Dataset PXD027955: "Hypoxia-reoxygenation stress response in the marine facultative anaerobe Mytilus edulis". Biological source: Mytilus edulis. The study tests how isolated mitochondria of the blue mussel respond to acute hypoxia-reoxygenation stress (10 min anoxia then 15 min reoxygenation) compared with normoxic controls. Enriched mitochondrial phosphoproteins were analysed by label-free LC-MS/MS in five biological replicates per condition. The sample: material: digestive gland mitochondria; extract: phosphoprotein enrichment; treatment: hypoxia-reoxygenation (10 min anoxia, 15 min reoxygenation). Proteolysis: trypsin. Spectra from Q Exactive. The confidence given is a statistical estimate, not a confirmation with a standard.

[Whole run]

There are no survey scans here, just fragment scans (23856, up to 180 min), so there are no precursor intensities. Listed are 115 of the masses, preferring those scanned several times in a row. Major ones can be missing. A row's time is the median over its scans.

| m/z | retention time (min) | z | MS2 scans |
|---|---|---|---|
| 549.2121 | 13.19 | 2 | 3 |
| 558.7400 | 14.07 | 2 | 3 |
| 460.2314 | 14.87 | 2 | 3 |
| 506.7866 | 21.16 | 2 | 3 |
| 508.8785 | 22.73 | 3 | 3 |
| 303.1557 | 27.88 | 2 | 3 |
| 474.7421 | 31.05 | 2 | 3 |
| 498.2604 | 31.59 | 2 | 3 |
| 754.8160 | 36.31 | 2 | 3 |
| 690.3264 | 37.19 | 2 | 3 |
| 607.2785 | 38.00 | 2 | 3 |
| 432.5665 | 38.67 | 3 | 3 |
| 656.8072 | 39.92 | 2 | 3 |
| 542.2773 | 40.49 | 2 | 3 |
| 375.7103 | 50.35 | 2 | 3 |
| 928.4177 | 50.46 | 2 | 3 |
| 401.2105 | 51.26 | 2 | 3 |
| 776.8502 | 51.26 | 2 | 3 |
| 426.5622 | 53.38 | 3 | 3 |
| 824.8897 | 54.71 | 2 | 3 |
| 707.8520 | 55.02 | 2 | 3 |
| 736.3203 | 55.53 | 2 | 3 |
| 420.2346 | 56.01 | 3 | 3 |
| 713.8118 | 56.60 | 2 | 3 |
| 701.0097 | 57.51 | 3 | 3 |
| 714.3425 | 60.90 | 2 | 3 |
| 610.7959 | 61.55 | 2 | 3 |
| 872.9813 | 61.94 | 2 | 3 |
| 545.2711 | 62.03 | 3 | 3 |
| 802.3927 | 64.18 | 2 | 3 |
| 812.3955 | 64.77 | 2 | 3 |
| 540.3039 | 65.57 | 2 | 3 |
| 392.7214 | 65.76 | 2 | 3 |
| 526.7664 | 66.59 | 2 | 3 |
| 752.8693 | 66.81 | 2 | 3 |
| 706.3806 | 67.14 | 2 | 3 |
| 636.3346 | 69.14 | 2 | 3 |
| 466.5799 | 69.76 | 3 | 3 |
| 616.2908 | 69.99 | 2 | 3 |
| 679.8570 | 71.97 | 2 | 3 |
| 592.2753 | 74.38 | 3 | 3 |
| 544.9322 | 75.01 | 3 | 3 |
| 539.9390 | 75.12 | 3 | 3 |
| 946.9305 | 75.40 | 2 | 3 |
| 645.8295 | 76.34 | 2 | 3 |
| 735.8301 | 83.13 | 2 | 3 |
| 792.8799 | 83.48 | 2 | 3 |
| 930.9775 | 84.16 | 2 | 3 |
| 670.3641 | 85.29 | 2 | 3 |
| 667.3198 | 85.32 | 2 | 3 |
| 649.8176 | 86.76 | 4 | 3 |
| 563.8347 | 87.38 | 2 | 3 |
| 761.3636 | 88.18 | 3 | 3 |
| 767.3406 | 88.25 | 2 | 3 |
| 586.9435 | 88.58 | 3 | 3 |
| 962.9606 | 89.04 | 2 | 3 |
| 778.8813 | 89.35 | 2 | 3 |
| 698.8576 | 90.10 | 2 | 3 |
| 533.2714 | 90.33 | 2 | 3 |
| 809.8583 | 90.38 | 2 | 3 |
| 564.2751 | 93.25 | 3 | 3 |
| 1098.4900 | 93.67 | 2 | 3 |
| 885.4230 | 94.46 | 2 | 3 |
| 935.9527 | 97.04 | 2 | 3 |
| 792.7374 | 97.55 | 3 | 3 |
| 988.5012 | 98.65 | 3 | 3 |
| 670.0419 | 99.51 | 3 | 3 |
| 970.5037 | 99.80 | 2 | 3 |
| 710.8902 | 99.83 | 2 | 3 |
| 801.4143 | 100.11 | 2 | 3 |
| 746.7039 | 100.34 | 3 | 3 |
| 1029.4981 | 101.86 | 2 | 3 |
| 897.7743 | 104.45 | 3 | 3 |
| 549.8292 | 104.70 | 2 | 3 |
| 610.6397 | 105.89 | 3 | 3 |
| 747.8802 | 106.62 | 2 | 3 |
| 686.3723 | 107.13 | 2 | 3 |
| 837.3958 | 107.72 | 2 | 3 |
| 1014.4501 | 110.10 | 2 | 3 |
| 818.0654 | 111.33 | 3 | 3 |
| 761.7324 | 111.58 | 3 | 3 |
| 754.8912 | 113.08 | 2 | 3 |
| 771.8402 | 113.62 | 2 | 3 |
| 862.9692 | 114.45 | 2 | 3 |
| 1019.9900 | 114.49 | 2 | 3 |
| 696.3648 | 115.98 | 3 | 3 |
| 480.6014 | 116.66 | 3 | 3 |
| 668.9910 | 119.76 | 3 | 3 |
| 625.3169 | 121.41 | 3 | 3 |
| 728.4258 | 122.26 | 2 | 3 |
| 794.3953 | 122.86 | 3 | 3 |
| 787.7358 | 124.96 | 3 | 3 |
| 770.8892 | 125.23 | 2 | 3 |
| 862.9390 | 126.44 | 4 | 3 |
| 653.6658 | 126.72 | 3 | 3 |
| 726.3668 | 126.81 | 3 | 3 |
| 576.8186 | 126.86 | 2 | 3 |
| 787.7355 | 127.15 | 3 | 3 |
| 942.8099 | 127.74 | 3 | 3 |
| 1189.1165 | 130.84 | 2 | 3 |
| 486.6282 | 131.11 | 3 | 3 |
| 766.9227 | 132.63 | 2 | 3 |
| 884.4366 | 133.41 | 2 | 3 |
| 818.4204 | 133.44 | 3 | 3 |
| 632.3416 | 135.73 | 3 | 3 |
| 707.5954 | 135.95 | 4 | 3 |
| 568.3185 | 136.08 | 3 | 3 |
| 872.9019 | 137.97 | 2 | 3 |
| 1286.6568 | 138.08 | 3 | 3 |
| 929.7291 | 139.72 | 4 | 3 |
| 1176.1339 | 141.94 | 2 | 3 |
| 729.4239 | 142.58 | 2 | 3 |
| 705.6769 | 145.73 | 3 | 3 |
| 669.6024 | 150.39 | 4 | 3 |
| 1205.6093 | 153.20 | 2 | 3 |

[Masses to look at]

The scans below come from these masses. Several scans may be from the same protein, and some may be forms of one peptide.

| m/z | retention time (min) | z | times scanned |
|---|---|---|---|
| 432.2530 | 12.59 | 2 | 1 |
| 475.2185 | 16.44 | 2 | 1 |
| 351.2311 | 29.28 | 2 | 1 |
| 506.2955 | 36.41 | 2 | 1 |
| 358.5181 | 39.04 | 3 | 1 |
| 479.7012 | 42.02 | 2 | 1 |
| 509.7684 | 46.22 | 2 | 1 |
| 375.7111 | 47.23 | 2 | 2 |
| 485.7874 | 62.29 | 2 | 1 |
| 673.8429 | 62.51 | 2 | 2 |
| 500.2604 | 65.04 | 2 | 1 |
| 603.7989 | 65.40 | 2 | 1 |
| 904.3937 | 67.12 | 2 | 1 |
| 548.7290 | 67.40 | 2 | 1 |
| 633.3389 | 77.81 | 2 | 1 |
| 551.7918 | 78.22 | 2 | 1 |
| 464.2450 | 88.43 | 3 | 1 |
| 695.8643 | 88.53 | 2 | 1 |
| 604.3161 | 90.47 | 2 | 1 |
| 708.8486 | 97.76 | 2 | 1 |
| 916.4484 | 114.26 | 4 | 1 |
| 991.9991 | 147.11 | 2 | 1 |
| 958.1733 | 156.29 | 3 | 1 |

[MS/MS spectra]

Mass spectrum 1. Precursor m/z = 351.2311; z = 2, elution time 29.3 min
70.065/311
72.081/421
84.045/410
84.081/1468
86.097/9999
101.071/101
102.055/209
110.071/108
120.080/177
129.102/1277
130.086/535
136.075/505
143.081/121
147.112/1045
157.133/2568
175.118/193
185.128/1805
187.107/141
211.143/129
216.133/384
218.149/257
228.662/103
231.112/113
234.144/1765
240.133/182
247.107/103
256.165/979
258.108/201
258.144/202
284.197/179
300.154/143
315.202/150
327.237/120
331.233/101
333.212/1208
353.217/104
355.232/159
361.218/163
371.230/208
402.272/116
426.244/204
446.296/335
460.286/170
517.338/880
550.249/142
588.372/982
ID: LAAIVSK (prob. 95%)
From: Large ribosomal subunit protein uL13 (RpL13A, Q3HNK3)
Ion assignments:
Imm-V: 72.081
Imm-K-NH3: 84.081
Imm-L/I: 86.097
y1-H2O: 129.102
y1-NH3: 130.086
internal AA: 143.081
y1: 147.112
a2: 157.133
b2: 185.128
internal VS: 187.107
y2-H2O: 216.133
y2: 234.144
b3: 256.165
internal AIV: 284.197
y3-H2O: 315.202
y3: 333.212
internal AAIV: 355.232
internal AIVS: 371.230
y4: 446.296
y5: 517.338
y6: 588.372

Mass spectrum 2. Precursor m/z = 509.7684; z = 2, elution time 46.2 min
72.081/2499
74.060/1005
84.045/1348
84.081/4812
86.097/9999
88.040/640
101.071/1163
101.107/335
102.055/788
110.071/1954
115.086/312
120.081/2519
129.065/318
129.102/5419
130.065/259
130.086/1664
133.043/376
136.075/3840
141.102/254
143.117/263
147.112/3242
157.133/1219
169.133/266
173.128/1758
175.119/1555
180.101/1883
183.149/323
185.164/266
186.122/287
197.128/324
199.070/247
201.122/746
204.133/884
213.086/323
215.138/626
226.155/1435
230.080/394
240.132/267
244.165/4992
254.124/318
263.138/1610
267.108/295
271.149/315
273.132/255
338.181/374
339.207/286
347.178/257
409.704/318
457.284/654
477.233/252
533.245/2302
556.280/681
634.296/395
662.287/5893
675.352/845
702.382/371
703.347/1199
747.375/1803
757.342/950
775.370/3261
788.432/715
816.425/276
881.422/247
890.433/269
ID: NRFDELPK (prob. 80%)
From: Phosphodiesterase (MEDL_56174, A0A8S3UDW2), if the peptide is right
Ion assignments:
Imm-E-H2O: 84.045
Imm-K-NH3: 84.081
Imm-L/I: 86.097
Imm-D: 88.040
Imm-K: 101.107
Imm-E: 102.055
Imm-F: 120.081
y1-H2O: 129.102
y1-NH3: 130.086
y1: 147.112
y2-H2O: 226.155
y2: 244.165
b2-NH3: 254.124
b2: 271.149
b4: 533.245
a5: 634.296
b5: 662.287
a6: 747.375
b6: 775.370

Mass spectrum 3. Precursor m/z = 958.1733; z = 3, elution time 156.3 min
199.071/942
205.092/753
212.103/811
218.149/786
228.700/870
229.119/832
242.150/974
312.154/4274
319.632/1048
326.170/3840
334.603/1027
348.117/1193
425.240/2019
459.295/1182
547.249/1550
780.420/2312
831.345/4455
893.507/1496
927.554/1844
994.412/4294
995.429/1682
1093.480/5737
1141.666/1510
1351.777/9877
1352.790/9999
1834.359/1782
ID: NPDVFEEYVIESVPIDVLQNLIQAK (prob. 90%)
From: Phosphodiesterase (MEDL_56174, A0A8S3UDW2)
Ion assignments:
b2: 212.103
y2: 218.149
internal ID: 229.119
internal LQ: 242.150
internal PDV: 312.154
internal PID: 326.170
internal VPID: 425.240
y4: 459.295
b7: 831.345
y8: 927.554
b8: 994.412
b9: 1093.480
y10: 1141.666
y12: 1351.777
y12 isotope: 1352.790

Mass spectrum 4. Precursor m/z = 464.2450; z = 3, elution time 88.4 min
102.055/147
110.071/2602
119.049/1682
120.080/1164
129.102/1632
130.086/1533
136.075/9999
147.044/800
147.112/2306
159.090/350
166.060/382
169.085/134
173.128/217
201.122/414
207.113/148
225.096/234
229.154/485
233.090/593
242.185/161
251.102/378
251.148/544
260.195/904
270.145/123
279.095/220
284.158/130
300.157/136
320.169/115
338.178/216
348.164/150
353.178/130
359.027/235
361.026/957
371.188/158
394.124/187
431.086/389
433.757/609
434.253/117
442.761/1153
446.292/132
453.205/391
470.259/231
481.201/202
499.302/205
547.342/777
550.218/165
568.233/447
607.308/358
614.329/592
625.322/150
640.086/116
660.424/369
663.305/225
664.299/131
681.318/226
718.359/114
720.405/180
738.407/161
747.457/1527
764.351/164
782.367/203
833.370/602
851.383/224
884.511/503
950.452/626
ID: YDDIHSLTSVLK (prob. 99%)
From: Beta-chimaerin (MEDL_15846, A0A8S3R277)
Ion assignments:
Imm-H: 110.071
y1-H2O: 129.102
y1-NH3: 130.086
Imm-Y: 136.075
y1: 147.112
internal SL-CO: 173.128
internal SL: 201.122
internal HS: 225.096
y2-H2O: 242.185
a2: 251.102
internal IH: 251.148
y2: 260.195
b2: 279.095
internal IHS-H2O: 320.169
internal IHS: 338.178
b3: 394.124
y8-H2O^2+: 433.757
y8^2+: 442.761
y4: 446.292
internal DIHS: 453.205
internal DDIH: 481.201
y9^2+: 499.302
y5: 547.342
y11^2+: 614.329
y6: 660.424
y7: 747.457
y8: 884.511

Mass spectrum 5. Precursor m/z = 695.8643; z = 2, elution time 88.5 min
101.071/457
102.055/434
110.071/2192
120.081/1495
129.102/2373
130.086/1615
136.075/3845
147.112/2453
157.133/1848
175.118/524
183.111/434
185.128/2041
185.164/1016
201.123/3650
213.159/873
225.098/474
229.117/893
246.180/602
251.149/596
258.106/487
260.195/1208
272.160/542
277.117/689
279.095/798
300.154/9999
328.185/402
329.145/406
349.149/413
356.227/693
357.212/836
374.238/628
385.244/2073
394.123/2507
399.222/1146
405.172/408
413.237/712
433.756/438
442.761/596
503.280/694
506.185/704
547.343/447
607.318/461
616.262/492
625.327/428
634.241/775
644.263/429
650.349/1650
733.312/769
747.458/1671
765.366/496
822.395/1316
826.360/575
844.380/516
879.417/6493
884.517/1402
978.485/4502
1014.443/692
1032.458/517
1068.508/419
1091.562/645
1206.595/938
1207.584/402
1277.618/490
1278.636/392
Same neutral mass as scan 4, in a different charge state and at about the same time. The peaks in common include scan 4's b2, b3, y1, y2, y5, y7, y8 and y8^2+.
ID: YDDIHSLTSVLK (prob. 99%)
From: Beta-chimaerin (MEDL_15846, A0A8S3R277)
Ion assignments:
Imm-H: 110.071
y1-H2O: 129.102
y1-NH3: 130.086
Imm-Y: 136.075
y1: 147.112
y2: 260.195
b2: 279.095
b3: 394.123
y8-H2O^2+: 433.756
y8^2+: 442.761
y5: 547.343
b5: 644.263
y7: 747.458
b7: 844.380
y8: 884.517
b9-H2O: 1014.443
b9: 1032.458

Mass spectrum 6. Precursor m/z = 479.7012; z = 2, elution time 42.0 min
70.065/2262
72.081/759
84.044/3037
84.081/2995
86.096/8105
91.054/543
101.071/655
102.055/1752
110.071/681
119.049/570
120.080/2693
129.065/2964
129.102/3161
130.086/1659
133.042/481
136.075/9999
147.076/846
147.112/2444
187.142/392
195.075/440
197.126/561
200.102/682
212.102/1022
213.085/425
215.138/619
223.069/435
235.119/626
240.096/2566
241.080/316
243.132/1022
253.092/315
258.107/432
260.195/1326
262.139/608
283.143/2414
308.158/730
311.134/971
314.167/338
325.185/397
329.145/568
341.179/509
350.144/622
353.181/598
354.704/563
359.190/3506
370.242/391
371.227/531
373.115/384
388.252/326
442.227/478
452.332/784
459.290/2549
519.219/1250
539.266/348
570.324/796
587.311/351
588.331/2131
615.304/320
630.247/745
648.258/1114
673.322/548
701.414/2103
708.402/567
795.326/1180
ID: YFEC[+57.0215]PDK (prob. 99%)
From: TBCB (MEDL_68727, A0A8S3VQ39)
Ion assignments:
Imm-P: 70.065
Imm-E-H2O: 84.044
Imm-K-NH3: 84.081
Imm-E: 102.055
Imm-F: 120.080
y1-H2O: 129.102
y1-NH3: 130.086
Imm-C(cam): 133.042
Imm-Y: 136.075
y1: 147.112
y2: 262.139
a2: 283.143
b2: 311.134
y3-H2O: 341.179
y3: 359.190
internal C[+57.0215]PD: 373.115
y4: 519.219
y5-H2O: 630.247
y5: 648.258
y6: 795.326

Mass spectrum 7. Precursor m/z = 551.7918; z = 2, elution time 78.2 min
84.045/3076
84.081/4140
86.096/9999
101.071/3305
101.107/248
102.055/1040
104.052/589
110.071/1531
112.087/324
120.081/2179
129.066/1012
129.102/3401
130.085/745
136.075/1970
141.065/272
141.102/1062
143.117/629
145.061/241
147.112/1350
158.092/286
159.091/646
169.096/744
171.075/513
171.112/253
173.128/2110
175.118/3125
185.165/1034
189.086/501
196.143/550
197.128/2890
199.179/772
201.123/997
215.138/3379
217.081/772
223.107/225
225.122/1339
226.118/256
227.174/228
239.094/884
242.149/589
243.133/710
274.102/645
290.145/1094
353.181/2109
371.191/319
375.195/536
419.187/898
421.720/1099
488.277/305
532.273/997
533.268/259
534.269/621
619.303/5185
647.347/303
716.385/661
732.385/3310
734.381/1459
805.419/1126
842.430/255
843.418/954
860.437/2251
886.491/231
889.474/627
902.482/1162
ID: ELQISLEDR (prob. 99%)
From: Dystrophin, isoforms A/C/F/G/H,Dystrophin-related protein 2,Utrophin,Dystrophin,Dystrophin, isoform E,Dystrophin, isoform B,Dystrophin, isoform D (MEDL_12106, A0A8S3QP07)
Ion assignments:
Imm-E-H2O: 84.045
Imm-L/I: 86.096
Imm-Q: 101.071
a1: 102.055
Imm-R-NH3: 112.087
y1-NH3: 158.092
y1: 175.118
a2: 215.138
b2-H2O: 225.122
internal LQ: 242.149
b2: 243.133
y2: 290.145
b3-H2O: 353.181
b3: 371.191
y3: 419.187
y7-H2O^2+: 421.720
y4: 532.273
y5: 619.303
y6: 732.385
y7-H2O: 842.430
y7-NH3: 843.418
y7: 860.437
Probably co-isolated: TVPASILMDR, 2+, precursor 551.80. Ions: b2 201.123, y4 534.269, y5 647.347, y6 734.381, y7 805.419

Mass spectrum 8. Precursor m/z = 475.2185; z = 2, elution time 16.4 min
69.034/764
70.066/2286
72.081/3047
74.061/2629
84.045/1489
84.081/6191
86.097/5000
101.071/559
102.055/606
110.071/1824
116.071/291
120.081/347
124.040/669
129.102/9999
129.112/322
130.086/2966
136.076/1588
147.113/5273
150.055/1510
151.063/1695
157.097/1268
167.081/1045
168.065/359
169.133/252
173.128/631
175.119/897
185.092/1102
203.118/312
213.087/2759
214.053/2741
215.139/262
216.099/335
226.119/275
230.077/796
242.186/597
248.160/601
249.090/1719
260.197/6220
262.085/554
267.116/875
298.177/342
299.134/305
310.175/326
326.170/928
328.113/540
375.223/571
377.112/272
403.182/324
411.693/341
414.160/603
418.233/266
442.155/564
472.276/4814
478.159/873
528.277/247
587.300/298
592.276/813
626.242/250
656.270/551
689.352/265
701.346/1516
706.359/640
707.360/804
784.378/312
ID: TM[+15.9949]NDPDIK (prob. 99%)
From: Beta-lactamase-related domain-containing protein (MEDL_13152, A0A8S3QUN7)
Ion assignments:
Imm-P: 70.066
a1: 74.061
Imm-K-NH3: 84.081
Imm-L/I: 86.097
y1-H2O: 129.102
y1-NH3: 130.086
y1: 147.113
b2-CH4SO: 185.092
y2-H2O: 242.186
b2: 249.090
y2: 260.197
b3-CH4SO: 299.134
internal PDI: 326.170
internal DPD: 328.113
y3: 375.223
internal M[+15.9949]ND: 377.112
b4-CH4SO: 414.160
internal NDPD: 442.155
y4: 472.276
b4: 478.159
y5: 587.300
b6-CH4SO: 626.242
y6: 701.346
y7-CH4SO: 784.378

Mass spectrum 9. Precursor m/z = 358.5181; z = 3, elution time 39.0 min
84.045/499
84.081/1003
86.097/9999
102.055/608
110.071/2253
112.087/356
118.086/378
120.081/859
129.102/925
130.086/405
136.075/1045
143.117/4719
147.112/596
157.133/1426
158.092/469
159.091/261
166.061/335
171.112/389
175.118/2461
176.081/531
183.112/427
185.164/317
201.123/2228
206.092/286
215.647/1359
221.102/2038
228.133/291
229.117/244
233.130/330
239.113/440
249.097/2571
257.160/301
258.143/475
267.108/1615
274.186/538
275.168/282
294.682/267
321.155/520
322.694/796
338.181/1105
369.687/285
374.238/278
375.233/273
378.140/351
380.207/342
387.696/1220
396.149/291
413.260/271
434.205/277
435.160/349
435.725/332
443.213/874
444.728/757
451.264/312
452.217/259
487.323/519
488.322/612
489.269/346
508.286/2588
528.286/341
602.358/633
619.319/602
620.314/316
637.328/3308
ID: GLEHEGLYR (prob. 99%)
From: Beta-chimaerin (MEDL_15846, A0A8S3R277)
Ion assignments:
Imm-E-H2O: 84.045
Imm-L/I: 86.097
Imm-E: 102.055
Imm-H: 110.071
Imm-R-NH3: 112.087
Imm-Y: 136.075
a2: 143.117
y1-NH3: 158.092
b2: 171.112
y1: 175.118
internal EH-CO: 239.113
internal EH-H2O: 249.097
internal EH: 267.108
y2-NH3: 321.155
y2: 338.181
internal EHE-H2O: 378.140
y6^2+: 387.696
internal EHE: 396.149
y7-H2O^2+: 443.213
y3: 451.264
y7^2+: 452.217
y4: 508.286
y5-H2O: 619.319
y5: 637.328

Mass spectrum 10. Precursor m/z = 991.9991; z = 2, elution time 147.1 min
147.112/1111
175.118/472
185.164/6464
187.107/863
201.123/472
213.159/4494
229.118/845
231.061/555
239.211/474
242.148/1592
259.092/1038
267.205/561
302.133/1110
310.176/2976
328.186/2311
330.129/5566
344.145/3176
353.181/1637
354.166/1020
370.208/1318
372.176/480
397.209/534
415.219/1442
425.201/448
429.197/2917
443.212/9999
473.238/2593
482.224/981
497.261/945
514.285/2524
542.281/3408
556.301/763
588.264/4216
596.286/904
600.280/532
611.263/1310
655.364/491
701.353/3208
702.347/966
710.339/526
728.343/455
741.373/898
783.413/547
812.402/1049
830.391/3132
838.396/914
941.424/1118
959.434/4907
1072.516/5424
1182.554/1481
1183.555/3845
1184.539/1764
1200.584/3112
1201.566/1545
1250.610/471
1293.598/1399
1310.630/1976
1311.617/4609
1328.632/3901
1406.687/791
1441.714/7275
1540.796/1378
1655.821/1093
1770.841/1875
ID: VIDDVLQQLEELDYYK (prob. 99%)
From: AnmK (MEDL_815, A0A8S3PPN7)
Ion assignments:
y1: 147.112
a2: 185.164
internal ID-CO: 201.123
b2: 213.159
internal ID: 229.118
internal DD: 231.061
internal LQ: 242.148
internal EE: 259.092
y2: 310.176
b3: 328.186
internal DDV: 330.129
internal IDD: 344.145
internal LEE-H2O: 354.166
internal LQQ: 370.208
internal LEE: 372.176
a4: 415.219
b4-H2O: 425.201
b4: 443.212
y3: 473.238
a5: 514.285
b5: 542.281
y4: 588.264
b6: 655.364
y5: 701.353
y6: 830.391
y7-H2O: 941.424
y7: 959.434
y8: 1072.516
y9-H2O: 1182.554
y9-NH3: 1183.555
y9: 1200.584
y10-H2O: 1310.630
y10-NH3: 1311.617
y10: 1328.632
y11: 1441.714
y12: 1540.796
y13: 1655.821
y14: 1770.841

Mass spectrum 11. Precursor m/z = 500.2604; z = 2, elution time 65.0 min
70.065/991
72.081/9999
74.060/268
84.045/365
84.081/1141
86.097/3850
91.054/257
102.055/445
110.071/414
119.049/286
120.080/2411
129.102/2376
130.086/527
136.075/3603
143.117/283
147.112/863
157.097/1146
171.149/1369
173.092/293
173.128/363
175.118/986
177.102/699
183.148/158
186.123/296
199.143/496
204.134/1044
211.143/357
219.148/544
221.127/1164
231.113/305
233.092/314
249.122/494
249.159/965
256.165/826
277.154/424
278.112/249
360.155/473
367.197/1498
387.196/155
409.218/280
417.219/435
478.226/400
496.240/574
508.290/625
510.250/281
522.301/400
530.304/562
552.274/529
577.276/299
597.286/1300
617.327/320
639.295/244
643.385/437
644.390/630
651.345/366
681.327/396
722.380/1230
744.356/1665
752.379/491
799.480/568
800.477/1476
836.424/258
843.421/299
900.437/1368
ID: VGVFTEYGK (prob. 99%)
From: Allantoate amidinohydrolase (MEDL_66158, A0A8S3VM00)
Ion assignments:
Imm-V: 72.081
Imm-T: 74.060
Imm-E-H2O: 84.045
Imm-K-NH3: 84.081
Imm-E: 102.055
Imm-F: 120.080
a2: 129.102
y1-NH3: 130.086
Imm-Y: 136.075
y1: 147.112
b2: 157.097
y2-H2O: 186.123
y2: 204.134
internal FT-CO: 221.127
internal FT-H2O: 231.113
internal FT: 249.122
b3: 256.165
y3: 367.197
y4-H2O: 478.226
y4: 496.240
y5: 597.286
y6: 744.356
y7: 843.421
y8: 900.437

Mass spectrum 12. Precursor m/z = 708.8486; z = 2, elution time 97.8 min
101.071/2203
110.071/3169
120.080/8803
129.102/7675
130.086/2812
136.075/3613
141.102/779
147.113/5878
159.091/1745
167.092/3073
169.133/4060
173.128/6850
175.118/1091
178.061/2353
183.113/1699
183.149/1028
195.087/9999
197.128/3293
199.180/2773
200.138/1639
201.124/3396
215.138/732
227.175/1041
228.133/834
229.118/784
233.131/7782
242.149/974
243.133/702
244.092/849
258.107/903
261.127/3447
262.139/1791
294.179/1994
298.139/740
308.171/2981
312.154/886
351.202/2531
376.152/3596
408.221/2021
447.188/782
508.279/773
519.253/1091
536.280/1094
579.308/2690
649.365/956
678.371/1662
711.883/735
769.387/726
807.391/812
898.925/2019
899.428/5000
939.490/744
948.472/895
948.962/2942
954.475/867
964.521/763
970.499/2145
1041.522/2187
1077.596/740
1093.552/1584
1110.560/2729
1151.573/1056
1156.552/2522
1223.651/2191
ID: M[+15.9949]LDAASYIQNFK (prob. 99%)
From: Beta-lactamase-related domain-containing protein (MEDL_13152, A0A8S3QUN7)
Ion assignments:
Imm-Q: 101.071
Imm-F: 120.080
y1-H2O: 129.102
y1-NH3: 130.086
Imm-Y: 136.075
y1: 147.113
b2-CH4SO: 197.128
a2: 233.131
internal DAA: 258.107
b2: 261.127
y2: 294.179
b3-CH4SO: 312.154
b3: 376.152
y3: 408.221
b4: 447.188
y4-NH3: 519.253
y4: 536.280
y5: 649.365
y8: 970.499
y9: 1041.522
y10: 1156.552

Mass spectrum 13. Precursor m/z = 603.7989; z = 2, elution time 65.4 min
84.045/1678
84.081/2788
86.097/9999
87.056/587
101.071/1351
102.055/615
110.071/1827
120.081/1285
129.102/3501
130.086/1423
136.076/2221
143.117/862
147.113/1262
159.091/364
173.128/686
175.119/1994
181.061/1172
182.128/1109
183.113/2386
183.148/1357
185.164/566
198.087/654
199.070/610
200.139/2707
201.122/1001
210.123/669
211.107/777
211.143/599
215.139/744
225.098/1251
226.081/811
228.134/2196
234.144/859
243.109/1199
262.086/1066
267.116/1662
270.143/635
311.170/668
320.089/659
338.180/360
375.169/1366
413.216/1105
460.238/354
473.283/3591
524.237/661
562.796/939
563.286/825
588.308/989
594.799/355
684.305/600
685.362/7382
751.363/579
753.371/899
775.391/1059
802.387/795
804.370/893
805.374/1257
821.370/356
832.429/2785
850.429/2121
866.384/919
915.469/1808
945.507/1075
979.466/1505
ID: LNM[+15.9949]FPDGGIAR (prob. 99%)
From: Allantoate amidinohydrolase (MEDL_66158, A0A8S3VM00)
Ion assignments:
Imm-L/I: 86.097
Imm-N: 87.056
Imm-F: 120.081
y1: 175.119
a2: 200.139
b2-H2O: 210.123
b2-NH3: 211.107
b2: 228.134
internal NM[+15.9949]: 262.086
b3-CH4SO: 311.170
b3: 375.169
y5: 473.283
y6: 588.308
precursor-H2O^2+: 594.799
y7: 685.362
y8: 832.429
y9-CH4SO: 915.469
y9: 979.466

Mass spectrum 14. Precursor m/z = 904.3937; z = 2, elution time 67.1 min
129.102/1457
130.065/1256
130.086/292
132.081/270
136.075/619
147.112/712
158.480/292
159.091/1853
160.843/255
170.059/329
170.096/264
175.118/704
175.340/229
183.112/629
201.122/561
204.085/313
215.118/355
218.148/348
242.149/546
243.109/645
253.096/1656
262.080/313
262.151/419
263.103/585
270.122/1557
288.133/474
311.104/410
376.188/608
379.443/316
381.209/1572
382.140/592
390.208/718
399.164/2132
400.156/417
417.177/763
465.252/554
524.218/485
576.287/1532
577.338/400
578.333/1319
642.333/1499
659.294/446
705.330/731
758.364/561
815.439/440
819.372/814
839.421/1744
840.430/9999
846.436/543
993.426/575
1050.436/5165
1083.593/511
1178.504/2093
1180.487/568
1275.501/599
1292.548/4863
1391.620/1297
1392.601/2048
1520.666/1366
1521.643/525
ID: WTEVNQGC[+71.0371]NEWQSR (prob. 90%)
From: Dystrophin, isoforms A/C/F/G/H,Dystrophin-related protein 2,Utrophin,Dystrophin,Dystrophin, isoform E,Dystrophin, isoform B,Dystrophin, isoform D (MEDL_12106, A0A8S3QP07)
Ion assignments:
Imm-W: 159.091
y1: 175.118
internal NQ: 243.109
y2: 262.151
b2-H2O: 270.122
b2: 288.133
y3: 390.208
b3-H2O: 399.164
b3: 417.177
y4: 576.287
y5: 705.330
y6: 819.372
y7: 993.426
y8: 1050.436
y9: 1178.504
y10-NH3: 1275.501
y10: 1292.548
y11: 1391.620
y12: 1520.666

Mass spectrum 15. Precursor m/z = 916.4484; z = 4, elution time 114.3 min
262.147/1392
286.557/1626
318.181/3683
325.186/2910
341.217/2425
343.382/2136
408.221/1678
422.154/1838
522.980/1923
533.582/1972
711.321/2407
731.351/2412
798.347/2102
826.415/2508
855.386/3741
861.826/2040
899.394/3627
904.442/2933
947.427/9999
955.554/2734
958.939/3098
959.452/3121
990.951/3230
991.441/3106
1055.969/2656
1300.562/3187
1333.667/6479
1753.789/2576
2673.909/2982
ID: LGFLPVQTVLEGDALESPSPSPQHSISSQDM[+15.9949]HSR (prob. 60%)
From: Dystrophin, isoforms A/C/F/G/H,Dystrophin-related protein 2,Utrophin,Dystrophin,Dystrophin, isoform E,Dystrophin, isoform B,Dystrophin, isoform D (MEDL_12106, A0A8S3QP07), if the peptide is right
Ion assignments:
y2: 262.147
b3: 318.181
internal PVQ: 325.186
y14-NH3^2+: 798.347
y15^2+: 855.386
y8-CH4SO: 899.394
y17^2+: 947.427
b9: 955.554
y18-CH4SO^2+: 958.939
y18^2+: 990.951
y11: 1300.562

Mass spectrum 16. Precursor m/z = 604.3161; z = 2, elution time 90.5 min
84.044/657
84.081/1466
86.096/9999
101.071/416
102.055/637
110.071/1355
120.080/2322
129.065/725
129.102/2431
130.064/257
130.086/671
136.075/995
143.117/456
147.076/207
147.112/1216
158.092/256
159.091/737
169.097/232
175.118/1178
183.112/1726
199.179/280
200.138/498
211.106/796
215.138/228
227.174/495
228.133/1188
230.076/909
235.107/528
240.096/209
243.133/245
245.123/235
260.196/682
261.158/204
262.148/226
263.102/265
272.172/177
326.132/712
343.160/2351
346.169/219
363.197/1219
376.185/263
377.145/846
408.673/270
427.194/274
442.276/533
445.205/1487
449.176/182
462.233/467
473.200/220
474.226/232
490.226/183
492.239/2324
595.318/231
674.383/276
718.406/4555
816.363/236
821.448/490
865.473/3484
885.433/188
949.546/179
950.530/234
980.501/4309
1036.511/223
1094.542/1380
ID: LNDFLLETSR (prob. 90%)
From: Phosphodiesterase (MEDL_56174, A0A8S3UDW2)
Ion assignments:
Imm-E-H2O: 84.044
Imm-L/I: 86.096
Imm-E: 102.055
Imm-F: 120.080
y1-NH3: 158.092
y1: 175.118
internal LL-CO: 199.179
a2: 200.138
b2-NH3: 211.106
internal LE-CO: 215.138
internal LL: 227.174
b2: 228.133
internal ND: 230.076
internal DF-CO: 235.107
internal LE: 243.133
y2-NH3: 245.123
internal FL: 261.158
y2: 262.148
internal DF: 263.102
b3-NH3: 326.132
b3: 343.160
y3-NH3: 346.169
y3: 363.197
internal DFL: 376.185
internal NDF: 377.145
a4: 462.233
b4-NH3: 473.200
y4-H2O: 474.226
b4: 490.226
y4: 492.239
y6: 718.406
y7: 865.473
y8: 980.501
y9: 1094.542

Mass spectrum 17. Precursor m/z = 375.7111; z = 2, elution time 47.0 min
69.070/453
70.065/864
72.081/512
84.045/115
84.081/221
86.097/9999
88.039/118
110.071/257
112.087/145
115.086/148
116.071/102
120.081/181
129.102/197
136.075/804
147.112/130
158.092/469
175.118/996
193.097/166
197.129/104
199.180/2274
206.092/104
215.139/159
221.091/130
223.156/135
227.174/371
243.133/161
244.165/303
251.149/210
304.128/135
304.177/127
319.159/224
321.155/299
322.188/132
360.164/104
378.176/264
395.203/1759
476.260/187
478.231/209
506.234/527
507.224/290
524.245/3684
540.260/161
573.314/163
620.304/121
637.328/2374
ID: no reliable match

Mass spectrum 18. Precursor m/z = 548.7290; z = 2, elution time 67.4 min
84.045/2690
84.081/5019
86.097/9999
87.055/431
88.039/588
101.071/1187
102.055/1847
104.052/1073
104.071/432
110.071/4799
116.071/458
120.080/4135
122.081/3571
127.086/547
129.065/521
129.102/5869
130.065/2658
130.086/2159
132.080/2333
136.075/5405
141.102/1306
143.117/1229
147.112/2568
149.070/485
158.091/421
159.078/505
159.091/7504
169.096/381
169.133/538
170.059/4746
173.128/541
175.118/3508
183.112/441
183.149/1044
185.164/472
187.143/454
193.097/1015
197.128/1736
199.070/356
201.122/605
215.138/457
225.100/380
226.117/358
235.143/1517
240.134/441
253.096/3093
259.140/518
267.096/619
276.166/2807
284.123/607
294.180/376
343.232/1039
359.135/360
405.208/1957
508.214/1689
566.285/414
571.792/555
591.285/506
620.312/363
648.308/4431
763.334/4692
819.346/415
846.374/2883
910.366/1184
ID: WM[+15.9949]DGWETR (prob. 99%)
From: Allantoate amidinohydrolase (MEDL_66158, A0A8S3VM00)
Ion assignments:
Imm-E-H2O: 84.045
Imm-D: 88.039
Imm-E: 102.055
Imm-M: 104.052
y1-NH3: 158.091
Imm-W: 159.091
y1: 175.118
y2-NH3: 259.140
y2: 276.166
internal DGW: 359.135
y3: 405.208
y4: 591.285
y5: 648.308
y6: 763.334
y7-CH4SO: 846.374
y7: 910.366

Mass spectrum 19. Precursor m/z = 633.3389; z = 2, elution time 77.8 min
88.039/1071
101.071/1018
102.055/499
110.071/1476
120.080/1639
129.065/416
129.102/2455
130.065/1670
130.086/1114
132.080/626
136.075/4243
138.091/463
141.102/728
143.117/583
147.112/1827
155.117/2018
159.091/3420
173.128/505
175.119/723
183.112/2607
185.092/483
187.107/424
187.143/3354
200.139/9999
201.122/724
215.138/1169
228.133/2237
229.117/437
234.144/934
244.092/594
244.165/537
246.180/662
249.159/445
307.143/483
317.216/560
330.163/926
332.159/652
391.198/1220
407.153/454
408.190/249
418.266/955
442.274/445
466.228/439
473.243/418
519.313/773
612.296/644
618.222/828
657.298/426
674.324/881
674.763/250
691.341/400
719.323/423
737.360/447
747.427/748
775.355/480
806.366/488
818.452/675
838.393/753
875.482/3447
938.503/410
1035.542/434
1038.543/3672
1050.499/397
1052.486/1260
ID: NLYGADLTTAVK (prob. 99%)
From: Beta-chimaerin (MEDL_15846, A0A8S3R277)
Ion assignments:
Imm-D: 88.039
internal GA-CO: 101.071
internal GA: 129.065
y1-H2O: 129.102
y1-NH3: 130.086
Imm-Y: 136.075
y1: 147.112
internal LT-CO: 187.143
a2: 200.139
internal DL-CO: 201.122
internal LT: 215.138
b2: 228.133
internal DL: 229.117
internal GAD: 244.092
y2: 246.180
y3: 317.216
internal DLT: 330.163
b3: 391.198
internal YGAD: 407.153
y4: 418.266
y5: 519.313
y7: 747.427
y8: 818.452
y9: 875.482
y10: 1038.543

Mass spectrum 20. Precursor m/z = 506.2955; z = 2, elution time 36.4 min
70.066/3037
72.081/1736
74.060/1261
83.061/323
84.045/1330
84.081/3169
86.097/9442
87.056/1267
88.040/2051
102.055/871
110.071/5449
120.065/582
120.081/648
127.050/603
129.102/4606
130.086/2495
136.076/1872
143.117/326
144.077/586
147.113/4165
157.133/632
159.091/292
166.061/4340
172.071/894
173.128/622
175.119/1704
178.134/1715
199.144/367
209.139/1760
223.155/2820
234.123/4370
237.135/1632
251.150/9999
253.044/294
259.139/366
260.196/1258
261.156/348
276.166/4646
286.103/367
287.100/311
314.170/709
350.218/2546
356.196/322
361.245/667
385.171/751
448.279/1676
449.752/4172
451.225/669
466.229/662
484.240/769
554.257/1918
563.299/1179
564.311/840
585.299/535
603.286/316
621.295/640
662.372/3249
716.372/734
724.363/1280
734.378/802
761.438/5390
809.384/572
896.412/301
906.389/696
ID: LHVVDSTIK (prob. 99%)
From: TBCB (MEDL_68727, A0A8S3VQ39)
Ion assignments:
Imm-V: 72.081
Imm-T: 74.060
Imm-K-NH3: 84.081
Imm-L/I: 86.097
Imm-D: 88.040
Imm-H: 110.071
y1-H2O: 129.102
y1-NH3: 130.086
y1: 147.113
internal VV: 199.144
internal HV-CO: 209.139
a2: 223.155
internal HV: 237.135
b2: 251.150
y2: 260.196
internal VVD: 314.170
b3: 350.218
y3: 361.245
y4: 448.279
y8^2+: 449.752
y5: 563.299
b5: 564.311
y6: 662.372
b7-H2O: 734.378
y7: 761.438

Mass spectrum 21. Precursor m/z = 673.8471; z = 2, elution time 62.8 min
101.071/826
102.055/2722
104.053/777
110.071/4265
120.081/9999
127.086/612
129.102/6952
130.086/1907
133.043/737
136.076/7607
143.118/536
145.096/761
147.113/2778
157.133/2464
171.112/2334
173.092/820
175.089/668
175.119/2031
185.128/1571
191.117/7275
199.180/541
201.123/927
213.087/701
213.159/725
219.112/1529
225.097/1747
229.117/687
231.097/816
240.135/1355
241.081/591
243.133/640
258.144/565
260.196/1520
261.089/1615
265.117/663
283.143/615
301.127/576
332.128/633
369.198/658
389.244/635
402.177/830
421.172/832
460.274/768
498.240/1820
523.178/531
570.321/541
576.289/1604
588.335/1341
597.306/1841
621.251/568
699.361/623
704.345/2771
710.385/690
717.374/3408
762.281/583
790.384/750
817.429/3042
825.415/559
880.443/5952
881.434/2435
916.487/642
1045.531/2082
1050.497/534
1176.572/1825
ID: VAMEVLQYHTR (prob. 99%)
From: Phosphodiesterase (MEDL_56174, A0A8S3UDW2)
Ion assignments:
Imm-Q: 101.071
Imm-E: 102.055
Imm-M: 104.053
Imm-H: 110.071
Imm-Y: 136.076
a2: 143.118
b2: 171.112
y1: 175.119
internal AME: 332.128
internal YHT: 402.177
y4: 576.289
y5: 704.345
y6: 817.429
y7: 916.487
y8: 1045.531
y9: 1176.572

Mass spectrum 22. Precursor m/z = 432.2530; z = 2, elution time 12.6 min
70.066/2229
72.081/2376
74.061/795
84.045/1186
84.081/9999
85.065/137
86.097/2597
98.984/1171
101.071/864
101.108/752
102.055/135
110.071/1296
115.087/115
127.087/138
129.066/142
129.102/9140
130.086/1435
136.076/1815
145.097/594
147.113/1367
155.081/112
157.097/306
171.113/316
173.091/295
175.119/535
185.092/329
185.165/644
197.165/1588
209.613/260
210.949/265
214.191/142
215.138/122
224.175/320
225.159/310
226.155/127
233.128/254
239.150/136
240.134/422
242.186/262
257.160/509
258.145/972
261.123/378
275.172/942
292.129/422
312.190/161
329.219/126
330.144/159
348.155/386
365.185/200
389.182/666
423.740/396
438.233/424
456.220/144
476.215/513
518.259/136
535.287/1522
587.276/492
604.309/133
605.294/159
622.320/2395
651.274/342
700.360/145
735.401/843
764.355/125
ID: KISPYQK (prob. 99%)
From: Large ribosomal subunit protein uL13 (RpL13A, Q3HNK3)
Ion assignments:
Imm-P: 70.066
Imm-Q-NH3: 84.045
Imm-K-NH3: 84.081
Imm-L/I: 86.097
Imm-Q: 101.071
a1: 101.108
y1-H2O: 129.102
y1-NH3: 130.086
Imm-Y: 136.076
y1: 147.113
a2: 214.191
b2-H2O: 224.175
b2-NH3: 225.159
b2: 242.186
y2-H2O: 257.160
y2-NH3: 258.145
y2: 275.172
b3-NH3: 312.190
b3: 329.219
internal SPY-H2O: 330.144
internal SPY: 348.155
internal PYQ: 389.182
precursor-NH3^2+: 423.740
y3: 438.233
internal SPYQ: 476.215
y4-NH3: 518.259
y4: 535.287
y5-H2O: 604.309
y5-NH3: 605.294
y5: 622.320
b6-NH3: 700.360
y6: 735.401

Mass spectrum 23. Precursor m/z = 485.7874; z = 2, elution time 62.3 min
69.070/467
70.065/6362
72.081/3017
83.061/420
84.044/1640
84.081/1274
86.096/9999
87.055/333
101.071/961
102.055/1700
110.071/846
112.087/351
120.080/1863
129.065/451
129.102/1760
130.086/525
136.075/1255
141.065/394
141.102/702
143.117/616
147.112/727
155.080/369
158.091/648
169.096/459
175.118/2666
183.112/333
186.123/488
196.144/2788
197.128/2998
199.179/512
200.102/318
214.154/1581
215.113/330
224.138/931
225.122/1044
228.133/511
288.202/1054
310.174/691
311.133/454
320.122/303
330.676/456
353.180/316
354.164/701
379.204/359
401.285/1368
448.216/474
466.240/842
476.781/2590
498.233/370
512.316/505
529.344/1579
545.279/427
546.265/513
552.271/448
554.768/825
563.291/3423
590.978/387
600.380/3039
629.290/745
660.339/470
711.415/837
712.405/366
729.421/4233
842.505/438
ID: QLEAQLLR (prob. 99%)
From: Dystrophin, isoforms A/C/F/G/H,Dystrophin-related protein 2,Utrophin,Dystrophin,Dystrophin, isoform E,Dystrophin, isoform B,Dystrophin, isoform D (MEDL_12106, A0A8S3QP07)
Ion assignments:
Imm-E-H2O: 84.044
Imm-L/I: 86.096
a1: 101.071
Imm-E: 102.055
Imm-R-NH3: 112.087
y1-NH3: 158.091
y1: 175.118
internal AQ: 200.102
a2: 214.154
b2-H2O: 224.138
b2-NH3: 225.122
y2: 288.202
b3-H2O: 353.180
b3-NH3: 354.164
y3: 401.285
precursor-H2O^2+: 476.781
y4-NH3: 512.316
y4: 529.344
b5-H2O: 552.271
y5: 600.380
y6-H2O: 711.415
y6: 729.421
y7: 842.505

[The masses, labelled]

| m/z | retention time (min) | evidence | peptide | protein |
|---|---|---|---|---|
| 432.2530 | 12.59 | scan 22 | KISPYQK | RpL13A |
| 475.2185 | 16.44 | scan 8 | TM[+15.9949]NDPDIK | Beta-lactamase-related domain-containing protein (A0A8S3QUN7) |
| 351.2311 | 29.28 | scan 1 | LAAIVSK | RpL13A |
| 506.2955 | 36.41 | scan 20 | LHVVDSTIK | TBCB (A0A8S3VQ39) |
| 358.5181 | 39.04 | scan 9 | GLEHEGLYR | Beta-chimaerin (A0A8S3R277) |
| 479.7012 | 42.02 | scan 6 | YFEC[+57.0215]PDK | TBCB (A0A8S3VQ39) |
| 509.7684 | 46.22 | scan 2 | NRFDELPK (uncertain) | Phosphodiesterase (A0A8S3UDW2), if the peptide is right |
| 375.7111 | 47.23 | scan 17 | unlabelled | - |
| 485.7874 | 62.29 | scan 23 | QLEAQLLR | Dystrophin, isoforms A/C/F/G/H,Dystrophin-related protein 2,Utrophin,Dystrophin,Dystrophin, isoform E,Dystrophin, isoform B,Dystrophin, isoform D (A0A8S3QP07) |
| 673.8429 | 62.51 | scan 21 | VAMEVLQYHTR | Phosphodiesterase (A0A8S3UDW2) |
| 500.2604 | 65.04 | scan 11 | VGVFTEYGK | Allantoate amidinohydrolase (A0A8S3VM00) |
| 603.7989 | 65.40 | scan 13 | LNM[+15.9949]FPDGGIAR | Allantoate amidinohydrolase (A0A8S3VM00) |
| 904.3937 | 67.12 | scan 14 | WTEVNQGC[+71.0371]NEWQSR | Dystrophin, isoforms A/C/F/G/H,Dystrophin-related protein 2,Utrophin,Dystrophin,Dystrophin, isoform E,Dystrophin, isoform B,Dystrophin, isoform D (A0A8S3QP07) |
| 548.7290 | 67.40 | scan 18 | WM[+15.9949]DGWETR | Allantoate amidinohydrolase (A0A8S3VM00) |
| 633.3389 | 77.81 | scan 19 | NLYGADLTTAVK | Beta-chimaerin (A0A8S3R277) |
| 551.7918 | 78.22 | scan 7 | ELQISLEDR | Dystrophin, isoforms A/C/F/G/H,Dystrophin-related protein 2,Utrophin,Dystrophin,Dystrophin, isoform E,Dystrophin, isoform B,Dystrophin, isoform D (A0A8S3QP07) |
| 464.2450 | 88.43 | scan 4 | YDDIHSLTSVLK | Beta-chimaerin (A0A8S3R277) |
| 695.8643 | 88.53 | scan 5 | YDDIHSLTSVLK | Beta-chimaerin (A0A8S3R277) |
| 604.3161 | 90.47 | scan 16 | LNDFLLETSR | Phosphodiesterase (A0A8S3UDW2) |
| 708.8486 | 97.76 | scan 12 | M[+15.9949]LDAASYIQNFK | Beta-lactamase-related domain-containing protein (A0A8S3QUN7) |
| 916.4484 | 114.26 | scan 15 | LGFLPVQTVLEGDALESPSPSPQHSISSQDM[+15.9949]HSR (uncertain) | Dystrophin, isoforms A/C/F/G/H,Dystrophin-related protein 2,Utrophin,Dystrophin,Dystrophin, isoform E,Dystrophin, isoform B,Dystrophin, isoform D (A0A8S3QP07), if the peptide is right |
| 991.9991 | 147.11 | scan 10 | VIDDVLQQLEELDYYK | AnmK (A0A8S3PPN7) |
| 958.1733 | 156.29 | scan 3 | NPDVFEEYVIESVPIDVLQNLIQAK | Phosphodiesterase (A0A8S3UDW2) |

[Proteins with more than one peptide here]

- Scans 1 and 22: 2 peptides of Large ribosomal subunit protein uL13 (RpL13A, Q3HNK3). These scans cover residues 20-26 and 189-195 of its 203 residues.
- Scans 3, 16 and 21: 3 peptides of Phosphodiesterase (MEDL_56174, A0A8S3UDW2). These scans cover residues 65-89, 280-289 and 462-472 of its 806 residues. Scan 2 may belong here too.
- Scans 4, 5, 9 and 19: 3 peptides of Beta-chimaerin (MEDL_15846, A0A8S3R277). These scans cover residues 287-298, 319-327 and 356-367 of its 502 residues.
- Scans 6 and 20: 2 peptides of TBCB (MEDL_68727, A0A8S3VQ39). These scans cover residues 86-94 and 216-222 of its 250 residues.
- Scans 7, 14 and 23: 3 peptides of Dystrophin, isoforms A/C/F/G/H,Dystrophin-related protein 2,Utrophin,Dystrophin,Dystrophin, isoform E,Dystrophin, isoform B,Dystrophin, isoform D (MEDL_12106, A0A8S3QP07). These scans cover residues 200-213, 311-319 and 810-817 of its 930 residues. Scan 15 may belong here too.
- Scans 8 and 12: 2 peptides of Beta-lactamase-related domain-containing protein (MEDL_13152, A0A8S3QUN7). These scans cover residues 240-251 and 272-279 of its 441 residues.
- Scans 11, 13 and 18: 3 peptides of Allantoate amidinohydrolase (MEDL_66158, A0A8S3VM00). These scans cover residues 54-70 and 182-192 of its 388 residues.